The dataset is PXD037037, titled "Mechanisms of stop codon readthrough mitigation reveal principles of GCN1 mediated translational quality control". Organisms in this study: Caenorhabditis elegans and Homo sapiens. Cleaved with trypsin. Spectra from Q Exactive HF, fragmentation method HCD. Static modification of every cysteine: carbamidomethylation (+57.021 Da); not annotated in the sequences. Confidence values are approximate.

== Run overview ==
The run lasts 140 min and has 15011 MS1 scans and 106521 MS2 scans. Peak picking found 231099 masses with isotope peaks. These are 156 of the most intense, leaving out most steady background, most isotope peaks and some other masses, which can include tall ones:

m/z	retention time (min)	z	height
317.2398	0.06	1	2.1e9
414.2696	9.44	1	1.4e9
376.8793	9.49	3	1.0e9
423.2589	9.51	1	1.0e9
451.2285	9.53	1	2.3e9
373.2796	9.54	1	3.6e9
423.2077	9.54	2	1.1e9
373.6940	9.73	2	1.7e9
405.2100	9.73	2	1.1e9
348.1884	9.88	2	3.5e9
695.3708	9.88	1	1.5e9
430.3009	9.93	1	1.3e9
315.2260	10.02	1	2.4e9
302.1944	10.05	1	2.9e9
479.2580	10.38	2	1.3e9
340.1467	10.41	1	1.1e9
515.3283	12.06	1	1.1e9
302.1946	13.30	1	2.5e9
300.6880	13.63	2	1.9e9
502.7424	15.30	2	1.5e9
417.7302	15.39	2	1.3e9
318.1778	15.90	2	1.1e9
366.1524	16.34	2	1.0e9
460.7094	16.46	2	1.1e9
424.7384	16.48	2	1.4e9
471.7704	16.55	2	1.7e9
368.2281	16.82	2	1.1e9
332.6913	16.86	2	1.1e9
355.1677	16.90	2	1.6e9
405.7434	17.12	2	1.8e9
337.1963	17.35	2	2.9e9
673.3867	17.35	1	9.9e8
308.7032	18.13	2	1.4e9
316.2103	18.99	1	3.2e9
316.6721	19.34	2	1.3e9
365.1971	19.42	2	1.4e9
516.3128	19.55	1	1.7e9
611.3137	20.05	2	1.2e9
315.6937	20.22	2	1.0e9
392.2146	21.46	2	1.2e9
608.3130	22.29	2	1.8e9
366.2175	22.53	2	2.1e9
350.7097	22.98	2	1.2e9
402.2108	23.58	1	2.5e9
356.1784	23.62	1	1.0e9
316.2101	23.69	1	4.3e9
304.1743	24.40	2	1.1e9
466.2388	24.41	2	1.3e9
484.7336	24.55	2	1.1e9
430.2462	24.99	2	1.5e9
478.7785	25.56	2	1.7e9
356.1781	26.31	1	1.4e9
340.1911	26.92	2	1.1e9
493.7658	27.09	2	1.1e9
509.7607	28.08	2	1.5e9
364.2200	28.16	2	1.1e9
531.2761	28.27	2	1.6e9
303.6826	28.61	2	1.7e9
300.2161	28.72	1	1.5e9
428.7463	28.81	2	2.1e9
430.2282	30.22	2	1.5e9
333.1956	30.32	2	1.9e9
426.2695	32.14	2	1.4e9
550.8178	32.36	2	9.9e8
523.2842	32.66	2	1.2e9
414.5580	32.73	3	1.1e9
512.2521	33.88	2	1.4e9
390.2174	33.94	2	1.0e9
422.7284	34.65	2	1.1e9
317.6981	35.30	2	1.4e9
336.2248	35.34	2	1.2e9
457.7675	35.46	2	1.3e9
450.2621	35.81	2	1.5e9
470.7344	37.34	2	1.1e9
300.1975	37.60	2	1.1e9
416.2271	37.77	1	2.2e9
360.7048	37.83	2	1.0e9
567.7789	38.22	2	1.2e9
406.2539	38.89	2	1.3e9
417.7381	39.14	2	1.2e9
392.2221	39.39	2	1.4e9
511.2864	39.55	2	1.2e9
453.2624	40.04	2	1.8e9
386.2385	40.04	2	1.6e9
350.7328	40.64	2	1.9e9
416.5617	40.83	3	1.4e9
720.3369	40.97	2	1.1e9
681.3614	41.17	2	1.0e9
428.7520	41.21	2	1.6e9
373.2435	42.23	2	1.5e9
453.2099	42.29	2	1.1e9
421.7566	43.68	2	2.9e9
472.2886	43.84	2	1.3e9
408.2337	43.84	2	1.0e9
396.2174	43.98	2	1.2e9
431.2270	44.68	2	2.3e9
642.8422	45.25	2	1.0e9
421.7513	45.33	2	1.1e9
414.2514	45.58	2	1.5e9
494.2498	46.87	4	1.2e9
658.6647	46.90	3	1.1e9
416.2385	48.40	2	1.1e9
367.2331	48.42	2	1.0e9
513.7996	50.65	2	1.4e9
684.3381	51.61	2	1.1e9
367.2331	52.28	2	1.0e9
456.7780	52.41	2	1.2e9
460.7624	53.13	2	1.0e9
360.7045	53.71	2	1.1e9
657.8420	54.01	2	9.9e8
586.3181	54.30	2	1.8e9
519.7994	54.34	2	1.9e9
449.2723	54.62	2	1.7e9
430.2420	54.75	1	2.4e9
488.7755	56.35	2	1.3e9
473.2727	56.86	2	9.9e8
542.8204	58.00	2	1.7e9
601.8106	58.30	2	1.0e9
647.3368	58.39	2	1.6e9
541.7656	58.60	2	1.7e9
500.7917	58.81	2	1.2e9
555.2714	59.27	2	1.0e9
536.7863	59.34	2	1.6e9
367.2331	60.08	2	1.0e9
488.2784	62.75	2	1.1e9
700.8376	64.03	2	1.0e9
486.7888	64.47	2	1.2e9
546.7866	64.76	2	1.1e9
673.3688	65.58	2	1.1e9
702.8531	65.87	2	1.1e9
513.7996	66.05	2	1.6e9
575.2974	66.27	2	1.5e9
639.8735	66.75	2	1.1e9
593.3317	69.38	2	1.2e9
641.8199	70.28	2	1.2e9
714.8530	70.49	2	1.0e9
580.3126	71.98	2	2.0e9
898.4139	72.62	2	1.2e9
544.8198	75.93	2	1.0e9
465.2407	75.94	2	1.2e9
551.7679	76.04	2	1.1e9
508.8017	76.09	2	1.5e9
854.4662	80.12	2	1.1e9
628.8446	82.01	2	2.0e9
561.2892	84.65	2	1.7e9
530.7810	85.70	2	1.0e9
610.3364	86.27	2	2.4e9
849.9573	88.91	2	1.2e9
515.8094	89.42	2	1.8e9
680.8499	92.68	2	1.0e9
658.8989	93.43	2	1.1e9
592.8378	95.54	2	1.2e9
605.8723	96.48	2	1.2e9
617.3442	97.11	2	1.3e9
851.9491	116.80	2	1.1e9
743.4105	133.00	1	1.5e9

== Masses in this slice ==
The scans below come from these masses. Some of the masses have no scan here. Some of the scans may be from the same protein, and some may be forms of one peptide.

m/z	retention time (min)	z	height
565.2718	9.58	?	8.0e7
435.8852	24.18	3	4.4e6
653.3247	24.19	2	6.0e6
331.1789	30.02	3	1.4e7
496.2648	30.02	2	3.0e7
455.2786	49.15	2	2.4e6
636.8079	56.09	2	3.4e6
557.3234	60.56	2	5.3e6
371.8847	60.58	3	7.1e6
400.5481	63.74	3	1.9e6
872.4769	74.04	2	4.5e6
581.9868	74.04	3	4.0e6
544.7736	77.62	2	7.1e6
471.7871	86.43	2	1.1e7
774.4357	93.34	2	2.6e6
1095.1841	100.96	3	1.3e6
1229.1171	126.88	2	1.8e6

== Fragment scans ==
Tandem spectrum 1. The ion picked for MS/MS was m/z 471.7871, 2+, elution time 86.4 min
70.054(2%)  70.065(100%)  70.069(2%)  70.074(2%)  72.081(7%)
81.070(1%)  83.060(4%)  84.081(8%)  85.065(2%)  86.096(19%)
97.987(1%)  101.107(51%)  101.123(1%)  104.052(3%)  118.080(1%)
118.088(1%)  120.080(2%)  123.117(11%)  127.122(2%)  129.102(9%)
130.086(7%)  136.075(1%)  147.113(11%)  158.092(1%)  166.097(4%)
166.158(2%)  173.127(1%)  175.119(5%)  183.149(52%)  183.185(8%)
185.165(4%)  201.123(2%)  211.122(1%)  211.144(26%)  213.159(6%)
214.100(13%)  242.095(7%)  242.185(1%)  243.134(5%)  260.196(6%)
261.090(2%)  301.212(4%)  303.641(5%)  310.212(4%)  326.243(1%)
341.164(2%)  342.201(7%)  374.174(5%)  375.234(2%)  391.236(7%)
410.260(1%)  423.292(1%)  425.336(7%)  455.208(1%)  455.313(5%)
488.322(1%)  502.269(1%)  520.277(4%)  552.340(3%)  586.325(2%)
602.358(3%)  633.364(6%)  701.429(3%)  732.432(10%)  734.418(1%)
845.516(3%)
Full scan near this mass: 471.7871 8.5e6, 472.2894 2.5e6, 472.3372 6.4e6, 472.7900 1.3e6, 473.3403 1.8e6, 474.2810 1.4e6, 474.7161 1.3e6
Peak labels:
imm(P) 70.07
a2 183.15
imm(K) 101.11
b2 211.14
imm(L/I) 86.10
y1 147.11
y6 732.43
y1-H2O 129.10
imm(K-NH3) 84.08
imm(V) 72.08
y1-NH3 130.09
internal VLE 342.20
y3 391.24
y2 260.20
internal LV 213.16
y5 633.36
internal LE 243.13
internal LEM 374.17
y4 520.28
b3 310.21
internal LV-CO 185.17
y7 845.52
imm(M) 104.05
b5 552.34
internal EM 261.09
y4-H2O 502.27
y2-H2O 242.19
b4 423.29
internal LVL 326.24
Assignment: PLVLEMLK [confident]
Source protein: Probable N-acetyltransferase 14 (NAT14, Q8WUY8, Homo sapiens)

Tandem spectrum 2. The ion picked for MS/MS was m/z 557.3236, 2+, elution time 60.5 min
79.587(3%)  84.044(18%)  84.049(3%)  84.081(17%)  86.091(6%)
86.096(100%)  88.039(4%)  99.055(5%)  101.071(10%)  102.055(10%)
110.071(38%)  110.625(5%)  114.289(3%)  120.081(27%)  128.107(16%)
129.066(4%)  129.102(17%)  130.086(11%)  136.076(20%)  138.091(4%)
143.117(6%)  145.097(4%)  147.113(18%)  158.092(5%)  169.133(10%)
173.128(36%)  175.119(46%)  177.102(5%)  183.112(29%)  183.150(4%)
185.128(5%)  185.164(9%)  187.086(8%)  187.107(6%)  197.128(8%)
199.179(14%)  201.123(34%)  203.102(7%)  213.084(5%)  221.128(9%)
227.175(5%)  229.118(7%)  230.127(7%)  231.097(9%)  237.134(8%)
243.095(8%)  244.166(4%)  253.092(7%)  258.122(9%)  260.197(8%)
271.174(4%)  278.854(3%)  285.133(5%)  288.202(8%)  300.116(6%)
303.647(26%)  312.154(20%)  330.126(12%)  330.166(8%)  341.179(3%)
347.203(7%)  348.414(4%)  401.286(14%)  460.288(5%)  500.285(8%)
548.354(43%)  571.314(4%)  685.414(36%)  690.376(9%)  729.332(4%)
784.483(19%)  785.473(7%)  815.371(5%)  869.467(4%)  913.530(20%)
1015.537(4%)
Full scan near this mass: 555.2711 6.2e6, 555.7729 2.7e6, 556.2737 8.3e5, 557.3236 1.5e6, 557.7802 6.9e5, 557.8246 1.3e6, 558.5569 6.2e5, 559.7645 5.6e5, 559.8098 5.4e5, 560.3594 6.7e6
Peak labels:
imm(L/I) 86.10
y1 175.12
y4 548.35
imm(H) 110.07
a2 173.13
y5 685.41
b2 201.12
b2-H2O 183.11
imm(F) 120.08
b3-H2O 312.15
y7 913.53
y6 784.48
imm(E-H2O) 84.04
y3 401.29
internal LL-CO 199.18
imm(E) 102.06
internal TE 231.10
internal VH 237.13
b3 330.17
y2 288.20
internal EV 229.12
internal TE-CO 203.10
y1-NH3 158.09
internal HF 285.13
internal LL 227.18
y2-NH3 271.17
Assignment: VTEVHFLLR [confident]
Source protein: Exostosin-like 3 (EXTL3, O43909, Homo sapiens)

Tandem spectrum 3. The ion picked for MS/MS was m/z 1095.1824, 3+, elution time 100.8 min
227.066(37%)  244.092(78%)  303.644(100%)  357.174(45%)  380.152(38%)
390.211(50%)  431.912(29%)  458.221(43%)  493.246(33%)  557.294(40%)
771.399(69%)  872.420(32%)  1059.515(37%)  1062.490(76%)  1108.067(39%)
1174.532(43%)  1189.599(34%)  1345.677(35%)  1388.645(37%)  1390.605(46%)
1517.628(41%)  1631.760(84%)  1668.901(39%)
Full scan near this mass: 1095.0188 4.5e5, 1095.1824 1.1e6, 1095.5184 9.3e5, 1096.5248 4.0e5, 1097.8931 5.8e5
Peak labels:
b2 244.09
b3 357.17
y19^2 1174.53
b5 557.29
b2-NH3 227.07
y11 1388.65
Assignment: DQLVTQLHWQENGPTFSSTPYRYQACR with an M+1 precursor [possible]
Source protein: Guanine nucleotide-exchange factor SEC12 (PREB, Q9HCU5, Homo sapiens), if the peptide is right

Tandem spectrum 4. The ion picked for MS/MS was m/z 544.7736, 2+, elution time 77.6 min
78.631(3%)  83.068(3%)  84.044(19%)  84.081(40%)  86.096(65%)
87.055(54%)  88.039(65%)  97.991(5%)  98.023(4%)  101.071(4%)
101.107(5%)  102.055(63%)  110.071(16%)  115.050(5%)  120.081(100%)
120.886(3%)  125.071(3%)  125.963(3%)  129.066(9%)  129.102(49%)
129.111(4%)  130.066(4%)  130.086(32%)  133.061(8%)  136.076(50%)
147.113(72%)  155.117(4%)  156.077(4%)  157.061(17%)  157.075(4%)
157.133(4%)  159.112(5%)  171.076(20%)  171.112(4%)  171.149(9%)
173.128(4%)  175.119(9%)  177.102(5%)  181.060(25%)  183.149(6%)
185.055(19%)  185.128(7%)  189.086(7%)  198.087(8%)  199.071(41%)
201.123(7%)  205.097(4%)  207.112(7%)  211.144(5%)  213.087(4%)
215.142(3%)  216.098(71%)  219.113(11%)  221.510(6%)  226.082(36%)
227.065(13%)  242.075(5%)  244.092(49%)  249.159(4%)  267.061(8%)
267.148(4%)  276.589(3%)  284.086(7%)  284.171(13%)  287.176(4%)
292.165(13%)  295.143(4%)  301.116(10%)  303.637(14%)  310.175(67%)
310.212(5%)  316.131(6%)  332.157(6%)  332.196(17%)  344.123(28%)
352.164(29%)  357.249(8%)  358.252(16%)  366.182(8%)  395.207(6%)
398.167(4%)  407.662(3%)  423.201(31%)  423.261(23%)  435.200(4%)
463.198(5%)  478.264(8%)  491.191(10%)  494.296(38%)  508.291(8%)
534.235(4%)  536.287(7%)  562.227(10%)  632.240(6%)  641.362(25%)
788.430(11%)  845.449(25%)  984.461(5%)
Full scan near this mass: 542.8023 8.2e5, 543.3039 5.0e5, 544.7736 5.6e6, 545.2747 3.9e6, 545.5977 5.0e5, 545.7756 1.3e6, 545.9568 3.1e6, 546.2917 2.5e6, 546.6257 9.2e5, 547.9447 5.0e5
Peak labels:
imm(F) 120.08
y1 147.11
a2 216.10
y2 310.18
imm(L/I) 86.10
imm(E) 102.06
a1 87.06
imm(Y) 136.08
b2 244.09
y1-H2O 129.10
imm(K-NH3) 84.08
y4 494.30
b2-H2O 226.08
y1-NH3 130.09
internal GFFA 423.20
internal GFF 352.16
y7 845.45
y5 641.36
y3 423.26
imm(E-H2O) 84.04
internal FAL 332.20
b2-NH3 227.07
y2-H2O 292.17
internal FA 219.11
y6 788.43
b3 301.12
internal FFA 366.18
internal AL 185.13
b3-NH3 284.09
imm(K) 101.11
internal GF-CO 177.10
internal FF 295.14
internal FF-CO 267.15
internal AL-CO 157.13
internal GF 205.10
Assignment: NEGFFALYK [confident]
Source protein: Kidney mitochondrial carrier protein 1 (SLC25A30, Q5SVS4, Homo sapiens)

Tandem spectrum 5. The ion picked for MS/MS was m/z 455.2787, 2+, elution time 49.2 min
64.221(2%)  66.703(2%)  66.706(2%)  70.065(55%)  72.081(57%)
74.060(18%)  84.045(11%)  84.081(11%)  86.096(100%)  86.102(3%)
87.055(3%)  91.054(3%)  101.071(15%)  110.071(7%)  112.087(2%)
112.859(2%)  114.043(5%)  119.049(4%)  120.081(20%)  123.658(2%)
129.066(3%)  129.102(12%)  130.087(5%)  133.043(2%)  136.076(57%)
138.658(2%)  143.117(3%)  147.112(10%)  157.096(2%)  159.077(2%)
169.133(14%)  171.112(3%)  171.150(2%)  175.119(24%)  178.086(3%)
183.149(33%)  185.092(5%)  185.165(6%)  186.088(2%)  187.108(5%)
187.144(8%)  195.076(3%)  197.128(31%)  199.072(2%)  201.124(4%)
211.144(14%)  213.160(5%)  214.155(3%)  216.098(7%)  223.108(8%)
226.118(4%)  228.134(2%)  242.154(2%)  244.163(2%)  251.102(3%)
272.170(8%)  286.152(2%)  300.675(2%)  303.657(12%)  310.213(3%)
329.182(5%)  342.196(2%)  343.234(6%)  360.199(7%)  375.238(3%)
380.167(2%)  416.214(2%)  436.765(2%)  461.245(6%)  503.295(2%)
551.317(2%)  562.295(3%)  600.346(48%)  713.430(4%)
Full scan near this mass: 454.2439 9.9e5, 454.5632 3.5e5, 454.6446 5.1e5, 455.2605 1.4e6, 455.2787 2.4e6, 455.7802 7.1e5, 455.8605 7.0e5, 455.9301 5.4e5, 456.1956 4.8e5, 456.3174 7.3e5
Peak labels:
imm(L/I) 86.10
imm(V) 72.08
imm(P) 70.07
y5 600.35
internal PI-CO 183.15
b2 197.13
y1 175.12
imm(T) 74.06
imm(Q) 101.07
a2 169.13
internal PI 211.14
imm(Q-NH3) 84.05
internal QVT 329.18
y6 713.43
internal PQ 226.12
internal VT 201.12
b3 310.21
y3 375.24
imm(R-NH3) 112.09
y4 503.30
y5^2 300.68
internal QV 228.13
Assignment: VPIPQVTR [probable]
Source protein: Ribosome-recycling factor, mitochondrial (MRRF, Q96E11, Homo sapiens)

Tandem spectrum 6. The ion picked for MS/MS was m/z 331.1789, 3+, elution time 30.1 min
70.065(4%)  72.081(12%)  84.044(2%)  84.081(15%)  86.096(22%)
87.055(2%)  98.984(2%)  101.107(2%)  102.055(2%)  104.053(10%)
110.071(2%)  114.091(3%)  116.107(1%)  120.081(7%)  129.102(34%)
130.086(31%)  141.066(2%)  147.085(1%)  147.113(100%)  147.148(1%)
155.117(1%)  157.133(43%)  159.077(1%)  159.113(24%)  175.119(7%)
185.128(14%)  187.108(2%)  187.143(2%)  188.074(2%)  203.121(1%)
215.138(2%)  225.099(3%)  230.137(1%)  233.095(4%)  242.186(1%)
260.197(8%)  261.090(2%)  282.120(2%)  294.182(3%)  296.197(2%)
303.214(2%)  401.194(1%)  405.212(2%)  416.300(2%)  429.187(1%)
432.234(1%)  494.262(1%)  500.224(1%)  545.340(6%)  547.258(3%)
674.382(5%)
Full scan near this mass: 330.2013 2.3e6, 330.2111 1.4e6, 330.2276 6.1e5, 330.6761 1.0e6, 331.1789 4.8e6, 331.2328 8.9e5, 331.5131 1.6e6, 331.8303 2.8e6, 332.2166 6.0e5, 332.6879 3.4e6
Peak labels:
a2 159.11
imm(L/I) 86.10
imm(K-NH3) 84.08
imm(V) 72.08
imm(M) 104.05
y1 175.12
y4 545.34
y5 674.38
b2 187.11
imm(E-H2O) 84.04
imm(E) 102.06
y3 416.30
imm(K) 101.11
y2 303.21
Assignment: SVMEELKR [probable]
Source protein: Protein mago nashi homolog 2 (MAGOHB, Q96A72, Homo sapiens) (or a close relative)
Likely co-fragmented peptide: SHGFAAEFK/3 at m/z 331.83, with y1 147.11, b2 225.10, b3 282.12, y2 294.18, b4 429.19, y4 494.26, b5 500.22

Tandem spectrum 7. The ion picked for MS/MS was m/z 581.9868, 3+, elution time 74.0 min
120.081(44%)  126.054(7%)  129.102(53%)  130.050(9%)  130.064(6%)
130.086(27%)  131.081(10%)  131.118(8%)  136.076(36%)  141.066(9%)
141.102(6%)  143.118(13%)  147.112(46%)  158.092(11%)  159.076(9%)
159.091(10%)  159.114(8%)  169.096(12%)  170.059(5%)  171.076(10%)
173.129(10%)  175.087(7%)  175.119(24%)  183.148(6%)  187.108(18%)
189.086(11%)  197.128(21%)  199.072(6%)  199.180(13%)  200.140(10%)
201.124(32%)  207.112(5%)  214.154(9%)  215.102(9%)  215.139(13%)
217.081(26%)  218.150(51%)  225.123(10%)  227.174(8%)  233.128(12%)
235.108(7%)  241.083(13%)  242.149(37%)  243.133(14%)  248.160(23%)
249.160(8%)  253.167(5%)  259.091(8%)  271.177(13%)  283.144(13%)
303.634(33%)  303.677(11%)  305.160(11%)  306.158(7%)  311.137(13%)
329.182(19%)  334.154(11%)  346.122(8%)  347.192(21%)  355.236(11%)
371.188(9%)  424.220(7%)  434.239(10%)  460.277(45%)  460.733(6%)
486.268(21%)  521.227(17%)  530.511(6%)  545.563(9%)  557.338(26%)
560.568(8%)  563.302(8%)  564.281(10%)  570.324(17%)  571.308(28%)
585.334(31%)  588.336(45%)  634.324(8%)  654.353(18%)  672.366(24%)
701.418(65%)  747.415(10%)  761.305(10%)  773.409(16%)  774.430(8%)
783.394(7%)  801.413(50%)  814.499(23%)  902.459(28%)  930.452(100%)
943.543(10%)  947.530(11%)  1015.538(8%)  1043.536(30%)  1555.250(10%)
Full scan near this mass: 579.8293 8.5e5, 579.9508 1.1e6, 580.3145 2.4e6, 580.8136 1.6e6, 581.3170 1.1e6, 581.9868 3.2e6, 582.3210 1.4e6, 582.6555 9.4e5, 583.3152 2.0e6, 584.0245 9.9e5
Peak labels:
b8 930.45
y6 701.42
y1-H2O 129.10
y2 218.15
b7 801.41
y1 147.11
y4 460.28
y5 588.34
internal LQ 242.15
y2-NH3 201.12
b5 585.33
b9 1043.54
a8 902.46
y5-NH3 571.31
y1-NH3 130.09
internal ES 217.08
a5 557.34
b6 672.37
y7 814.50
y3 347.19
b4 486.27
y3-H2O 329.18
internal SV 187.11
b6-H2O 654.35
y5-H2O 570.32
a7 773.41
internal EL 243.13
internal LL-CO 199.18
internal EL-CO 215.14
internal EE-H2O 241.08
internal SV-H2O 169.10
internal LLQ 355.24
internal ES-CO 189.09
internal EL-H2O 225.12
y8 943.54
y2-H2O 200.14
internal LQ-CO 214.15
internal SV-CO 159.11
internal EE 259.09
internal SEE 346.12
b11-NH3^2 634.32
internal LL 227.17
a9 1015.54
b7-H2O 783.39
internal ES-H2O 199.07
b2-NH3 253.17
Assignment: IRESVSEELLQLEAK [confident]
Source protein: Exostosin-like 3 (EXTL3, O43909, Homo sapiens)

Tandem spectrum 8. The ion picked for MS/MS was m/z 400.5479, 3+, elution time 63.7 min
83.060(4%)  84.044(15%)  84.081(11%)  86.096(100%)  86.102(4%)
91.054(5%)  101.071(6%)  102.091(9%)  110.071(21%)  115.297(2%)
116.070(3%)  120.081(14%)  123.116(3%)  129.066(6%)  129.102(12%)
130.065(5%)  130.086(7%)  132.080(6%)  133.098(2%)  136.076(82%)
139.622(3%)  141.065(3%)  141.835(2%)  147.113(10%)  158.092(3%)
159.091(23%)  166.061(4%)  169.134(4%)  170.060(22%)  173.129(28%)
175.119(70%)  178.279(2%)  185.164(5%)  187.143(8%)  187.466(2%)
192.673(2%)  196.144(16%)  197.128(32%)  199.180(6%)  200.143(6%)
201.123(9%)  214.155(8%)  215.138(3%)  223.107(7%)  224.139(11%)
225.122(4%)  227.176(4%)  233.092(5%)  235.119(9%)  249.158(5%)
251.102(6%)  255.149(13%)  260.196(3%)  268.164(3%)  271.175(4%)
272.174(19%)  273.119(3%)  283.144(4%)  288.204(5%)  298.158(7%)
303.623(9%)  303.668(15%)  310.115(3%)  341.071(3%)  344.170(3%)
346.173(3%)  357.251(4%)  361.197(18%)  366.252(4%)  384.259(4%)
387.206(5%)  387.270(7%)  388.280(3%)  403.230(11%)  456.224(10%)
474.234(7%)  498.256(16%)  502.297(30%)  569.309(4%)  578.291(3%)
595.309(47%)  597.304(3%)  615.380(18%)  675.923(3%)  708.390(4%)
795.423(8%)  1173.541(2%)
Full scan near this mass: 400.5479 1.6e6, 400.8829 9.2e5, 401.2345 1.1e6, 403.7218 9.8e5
Peak labels:
imm(L/I) 86.10
imm(Y) 136.08
y1 175.12
y4 595.31
internal SL-CO 173.13
imm(W) 159.09
imm(H) 110.07
y2 361.20
y3 498.26
imm(Q-NH3) 84.04
b2-H2O 224.14
internal PH 235.12
internal SL 201.12
y6 795.42
a2 214.16
y4^2 298.16
b4-H2O 474.23
internal YS-CO 223.11
a1 101.07
internal YS 251.10
b3-H2O 387.21
internal YS-H2O 233.09
y5 708.39
b2-NH3 225.12
y1-NH3 158.09
y2-NH3 344.17
Assignment: QLYSLPHWR [confident]
Source protein: Exostosin-like 3 (EXTL3, O43909, Homo sapiens)

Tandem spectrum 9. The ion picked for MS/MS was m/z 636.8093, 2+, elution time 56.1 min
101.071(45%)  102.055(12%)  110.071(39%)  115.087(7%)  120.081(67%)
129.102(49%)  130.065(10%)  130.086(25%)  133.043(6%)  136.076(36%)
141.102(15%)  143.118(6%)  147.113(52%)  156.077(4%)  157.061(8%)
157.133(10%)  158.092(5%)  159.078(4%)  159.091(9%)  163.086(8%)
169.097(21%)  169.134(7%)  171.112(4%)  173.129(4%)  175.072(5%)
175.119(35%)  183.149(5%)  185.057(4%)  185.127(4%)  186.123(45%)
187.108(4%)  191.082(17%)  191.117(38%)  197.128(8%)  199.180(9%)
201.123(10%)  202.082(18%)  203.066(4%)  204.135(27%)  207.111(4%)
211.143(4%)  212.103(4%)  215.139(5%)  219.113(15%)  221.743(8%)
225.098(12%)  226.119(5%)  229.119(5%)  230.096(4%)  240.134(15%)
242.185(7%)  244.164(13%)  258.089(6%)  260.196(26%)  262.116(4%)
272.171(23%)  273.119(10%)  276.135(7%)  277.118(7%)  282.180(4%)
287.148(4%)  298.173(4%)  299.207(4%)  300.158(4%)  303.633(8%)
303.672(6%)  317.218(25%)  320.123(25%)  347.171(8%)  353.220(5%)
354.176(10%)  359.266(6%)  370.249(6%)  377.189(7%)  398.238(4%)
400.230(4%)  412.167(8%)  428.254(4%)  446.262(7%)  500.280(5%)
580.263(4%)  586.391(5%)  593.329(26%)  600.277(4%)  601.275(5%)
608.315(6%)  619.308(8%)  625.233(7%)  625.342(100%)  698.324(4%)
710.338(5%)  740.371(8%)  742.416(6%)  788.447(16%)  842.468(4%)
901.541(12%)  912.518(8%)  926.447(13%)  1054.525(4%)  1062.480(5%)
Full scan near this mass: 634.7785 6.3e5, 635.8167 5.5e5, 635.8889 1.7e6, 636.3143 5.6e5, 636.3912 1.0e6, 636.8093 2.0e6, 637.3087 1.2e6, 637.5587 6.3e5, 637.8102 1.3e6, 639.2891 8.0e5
Peak labels:
y5 625.34
imm(F) 120.08
imm(Q) 101.07
a2 191.12
y1 175.12
y2 272.17
b2 219.11
y7 926.45
internal PQQ 354.18
imm(W) 159.09
y6 740.37
b3 347.17
y5-NH3 608.32
y1-NH3 158.09
y3 400.23
Assignment: AFQWDPQQPR [confident]
Source protein: WD repeat-containing protein WRAP73 (WRAP73, Q9P2S5, Homo sapiens)

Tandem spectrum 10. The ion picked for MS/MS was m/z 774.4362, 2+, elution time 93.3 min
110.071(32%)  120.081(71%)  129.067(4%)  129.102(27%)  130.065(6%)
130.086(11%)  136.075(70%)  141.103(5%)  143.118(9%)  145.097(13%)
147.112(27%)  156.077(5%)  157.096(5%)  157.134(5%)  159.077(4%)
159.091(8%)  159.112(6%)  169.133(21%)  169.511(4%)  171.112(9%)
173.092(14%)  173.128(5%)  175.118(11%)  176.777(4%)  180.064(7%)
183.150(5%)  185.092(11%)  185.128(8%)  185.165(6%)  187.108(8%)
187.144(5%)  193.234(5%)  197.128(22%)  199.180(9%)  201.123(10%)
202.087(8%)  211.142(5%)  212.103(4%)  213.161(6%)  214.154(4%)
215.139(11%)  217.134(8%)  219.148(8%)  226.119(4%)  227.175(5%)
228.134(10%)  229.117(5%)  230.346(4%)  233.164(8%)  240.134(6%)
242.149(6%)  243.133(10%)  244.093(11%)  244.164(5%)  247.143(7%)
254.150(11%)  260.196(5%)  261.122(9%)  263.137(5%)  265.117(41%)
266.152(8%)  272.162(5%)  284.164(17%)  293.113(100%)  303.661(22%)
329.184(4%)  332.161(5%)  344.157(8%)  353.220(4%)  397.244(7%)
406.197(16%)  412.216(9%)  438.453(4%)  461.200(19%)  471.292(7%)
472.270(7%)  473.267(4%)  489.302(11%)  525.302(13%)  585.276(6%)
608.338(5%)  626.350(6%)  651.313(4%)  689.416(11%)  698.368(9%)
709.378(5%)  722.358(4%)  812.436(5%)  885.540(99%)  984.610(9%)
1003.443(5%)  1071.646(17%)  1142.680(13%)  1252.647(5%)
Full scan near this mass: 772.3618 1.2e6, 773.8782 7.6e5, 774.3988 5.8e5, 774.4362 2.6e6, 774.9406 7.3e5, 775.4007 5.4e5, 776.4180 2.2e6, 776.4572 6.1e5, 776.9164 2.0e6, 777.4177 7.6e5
Peak labels:
b2 293.11
y8 885.54
imm(Y) 136.08
a2 265.12
y1-H2O 129.10
y1 147.11
y10 1071.65
b3 406.20
internal PVSLQ 525.30
y11 1142.68
y4 489.30
internal IAS-H2O 254.15
y6 689.42
y1-NH3 130.09
y9 984.61
y4-H2O 471.29
internal PVSL 397.24
y4-NH3 472.27
internal PVSLQT 626.35
y2 260.20
internal IAS 272.16
internal SLQ 329.18
Assignment: YEIASVPVSLQTLK [confident]
Source protein: WD repeat-containing protein WRAP73 (WRAP73, Q9P2S5, Homo sapiens)

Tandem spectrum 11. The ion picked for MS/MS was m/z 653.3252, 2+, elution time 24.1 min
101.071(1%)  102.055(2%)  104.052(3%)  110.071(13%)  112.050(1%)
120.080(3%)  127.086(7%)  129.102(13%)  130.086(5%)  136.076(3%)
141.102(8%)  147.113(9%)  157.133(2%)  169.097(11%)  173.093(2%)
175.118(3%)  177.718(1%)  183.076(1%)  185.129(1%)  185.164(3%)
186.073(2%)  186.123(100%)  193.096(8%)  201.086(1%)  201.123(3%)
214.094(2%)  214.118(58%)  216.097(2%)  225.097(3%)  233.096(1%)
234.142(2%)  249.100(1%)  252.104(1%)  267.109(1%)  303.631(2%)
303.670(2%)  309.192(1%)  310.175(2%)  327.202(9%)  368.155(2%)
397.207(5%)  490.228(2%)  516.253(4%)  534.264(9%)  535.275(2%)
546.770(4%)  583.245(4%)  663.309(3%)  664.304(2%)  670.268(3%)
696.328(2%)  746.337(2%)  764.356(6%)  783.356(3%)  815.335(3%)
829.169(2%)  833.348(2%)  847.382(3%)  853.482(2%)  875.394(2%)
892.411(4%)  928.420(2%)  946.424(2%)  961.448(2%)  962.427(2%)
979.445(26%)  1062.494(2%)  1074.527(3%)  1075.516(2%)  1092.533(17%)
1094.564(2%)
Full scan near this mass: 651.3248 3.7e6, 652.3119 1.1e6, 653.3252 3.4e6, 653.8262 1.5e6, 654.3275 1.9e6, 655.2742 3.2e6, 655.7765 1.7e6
Peak labels:
a2 186.12
b2 214.12
y8 979.45
y9 1092.53
imm(H) 110.07
y1-H2O 129.10
y1 147.11
y4 534.26
b3 327.20
y6 764.36
y1-NH3 130.09
y3 397.21
y9^2 546.77
y4-H2O 516.25
y7 892.41
y5 663.31
internal IS 201.12
y9-H2O 1074.53
imm(Y) 136.08
internal HS 225.10
y8-NH3 962.43
y2 310.18
imm(E) 102.06
internal SQ 216.10
y8-H2O 961.45
y7-NH3 875.39
internal TEH 368.16
y8^2 490.23
y6-H2O 746.34
y9-NH3 1075.52
internal EH 267.11
imm(Q) 101.07
b3-H2O 309.19
internal EH-H2O 249.10
Assignment: NVISQTEHSYK [confident]
Source protein: Exostosin-like 3 (EXTL3, O43909, Homo sapiens)

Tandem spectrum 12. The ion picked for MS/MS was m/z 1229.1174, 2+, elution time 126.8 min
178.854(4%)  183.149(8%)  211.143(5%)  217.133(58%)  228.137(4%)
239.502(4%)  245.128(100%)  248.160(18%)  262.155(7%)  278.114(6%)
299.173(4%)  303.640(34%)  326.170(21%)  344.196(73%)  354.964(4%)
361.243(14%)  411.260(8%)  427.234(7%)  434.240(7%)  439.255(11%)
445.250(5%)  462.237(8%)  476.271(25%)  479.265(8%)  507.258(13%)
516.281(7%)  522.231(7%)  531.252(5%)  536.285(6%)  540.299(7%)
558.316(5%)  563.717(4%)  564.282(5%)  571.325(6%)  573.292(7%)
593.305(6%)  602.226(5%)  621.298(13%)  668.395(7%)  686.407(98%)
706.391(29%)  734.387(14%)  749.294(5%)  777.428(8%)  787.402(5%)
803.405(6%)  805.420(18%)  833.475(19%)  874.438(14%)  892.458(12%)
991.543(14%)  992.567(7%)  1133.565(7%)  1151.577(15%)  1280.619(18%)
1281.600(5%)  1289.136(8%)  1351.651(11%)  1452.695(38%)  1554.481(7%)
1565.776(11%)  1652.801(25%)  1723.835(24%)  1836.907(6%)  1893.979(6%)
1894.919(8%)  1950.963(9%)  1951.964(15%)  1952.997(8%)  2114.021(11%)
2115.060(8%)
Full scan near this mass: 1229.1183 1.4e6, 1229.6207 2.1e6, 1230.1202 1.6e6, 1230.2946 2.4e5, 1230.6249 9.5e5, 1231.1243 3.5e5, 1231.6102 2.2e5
Peak labels:
b2 245.13
y6 686.41
b3 344.20
a2 217.13
y13 1452.70
a7 706.39
y15 1652.80
y4 476.27
y16 1723.84
internal PID 326.17
y7 833.48
b8 805.42
y2 248.16
y11 1280.62
y19 isotope 1951.96
y10 1151.58
y3 361.24
b9-H2O 874.44
b7 734.39
y9 991.54
b4 507.26
b6 621.30
b9 892.46
internal PIDL 439.26
y20 2114.02
y12 1351.65
y14 1565.78
y19 1950.96
internal PI-CO 183.15
a8 777.43
a4 479.27
internal PIDLT 540.30
y6-H2O 668.40
y10-H2O 1133.57
internal YGG 278.11
a5 536.29
y18 1893.98
y17 1836.91
a6 593.31
internal PI 211.14
b5 564.28
b8-H2O 787.40
internal GGLA 299.17
Assignment: PFVYGGLASITAECGTFPIDLTK [confident]
Source protein: Kidney mitochondrial carrier protein 1 (SLC25A30, Q5SVS4, Homo sapiens)

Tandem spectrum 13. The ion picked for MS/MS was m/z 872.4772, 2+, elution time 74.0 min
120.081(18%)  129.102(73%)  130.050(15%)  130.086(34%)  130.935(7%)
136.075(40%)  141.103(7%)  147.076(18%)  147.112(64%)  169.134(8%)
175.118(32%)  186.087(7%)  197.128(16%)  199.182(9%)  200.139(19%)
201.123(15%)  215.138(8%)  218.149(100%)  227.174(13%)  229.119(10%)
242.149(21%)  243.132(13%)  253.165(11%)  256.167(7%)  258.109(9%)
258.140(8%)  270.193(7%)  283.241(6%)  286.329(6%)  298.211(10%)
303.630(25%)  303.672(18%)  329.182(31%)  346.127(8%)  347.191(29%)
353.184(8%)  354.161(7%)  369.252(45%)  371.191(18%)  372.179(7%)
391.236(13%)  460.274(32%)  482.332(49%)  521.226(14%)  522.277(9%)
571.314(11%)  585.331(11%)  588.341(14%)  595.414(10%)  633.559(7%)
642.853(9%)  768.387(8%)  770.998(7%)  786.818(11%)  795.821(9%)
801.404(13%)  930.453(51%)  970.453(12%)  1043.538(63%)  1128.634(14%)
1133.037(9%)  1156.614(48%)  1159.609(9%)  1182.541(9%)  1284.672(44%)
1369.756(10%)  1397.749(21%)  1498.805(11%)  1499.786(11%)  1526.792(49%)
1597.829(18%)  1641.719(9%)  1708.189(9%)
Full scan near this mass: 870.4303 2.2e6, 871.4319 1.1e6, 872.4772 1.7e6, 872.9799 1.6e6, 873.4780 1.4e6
Same neutral mass as scan 7, at another charge and at about the same time. Recurring here: scan 7's b7, b8, b9, y1, y2, y3, y4 and y5.
Peak labels:
y2 218.15
y1-H2O 129.10
y1 147.11
b9 1043.54
b8 930.45
b13 1526.79
b10 1156.61
b11 1284.67
y1-NH3 130.09
y4 460.27
y3-H2O 329.18
y3 347.19
b12 1397.75
internal LQ 242.15
y2-H2O 200.14
internal QLE 371.19
b14 1597.83
y2-NH3 201.12
y5 588.34
internal EL 243.13
b7 801.40
internal LL 227.17
y5-NH3 571.31
a13 1498.81
b2-NH3 253.17
b5 585.33
a12 1369.76
y10 1159.61
b9^2 522.28
b11^2 642.85
internal EL-CO 215.14
b2 270.19
Assignment: IRESVSEELLQLEAK [confident]
Source protein: Exostosin-like 3 (EXTL3, O43909, Homo sapiens)

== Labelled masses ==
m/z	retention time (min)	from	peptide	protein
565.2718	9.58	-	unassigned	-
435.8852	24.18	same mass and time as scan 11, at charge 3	NVISQTEHSYK	EXTL3
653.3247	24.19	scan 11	NVISQTEHSYK	EXTL3
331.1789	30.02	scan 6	SVMEELKR	MAGOHB (or a close relative)
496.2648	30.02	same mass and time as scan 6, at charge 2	SVMEELKR	MAGOHB (or a close relative)
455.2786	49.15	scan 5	VPIPQVTR	MRRF
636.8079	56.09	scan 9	AFQWDPQQPR	WRAP73
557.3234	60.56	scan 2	VTEVHFLLR	EXTL3
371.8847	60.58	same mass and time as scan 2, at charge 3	VTEVHFLLR	EXTL3
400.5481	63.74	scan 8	QLYSLPHWR	EXTL3
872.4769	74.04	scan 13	IRESVSEELLQLEAK	EXTL3
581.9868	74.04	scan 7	IRESVSEELLQLEAK	EXTL3
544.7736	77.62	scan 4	NEGFFALYK	SLC25A30
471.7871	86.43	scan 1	PLVLEMLK	NAT14
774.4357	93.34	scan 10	YEIASVPVSLQTLK	WRAP73
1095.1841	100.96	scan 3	DQLVTQLHWQENGPTFSSTPYRYQACR with an M+1 precursor (uncertain)	PREB, if the peptide is right
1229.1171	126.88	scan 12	PFVYGGLASITAECGTFPIDLTK	SLC25A30

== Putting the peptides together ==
- Scans 2, 7, 8, 11 and 13: 4 peptides of Exostosin-like 3 (EXTL3, O43909, Homo sapiens). These scans cover residues 85-99, 133-143, 259-267 and 490-498 of its 919 residues.
- Scans 4 and 12: 2 peptides of Kidney mitochondrial carrier protein 1 (SLC25A30, Q5SVS4, Homo sapiens). These scans cover residues 8-30 and 255-263 of its 291 residues.
- Scans 9 and 10: 2 peptides of WD repeat-containing protein WRAP73 (WRAP73, Q9P2S5, Homo sapiens). These scans cover residues 308-321 and 378-387 of its 460 residues.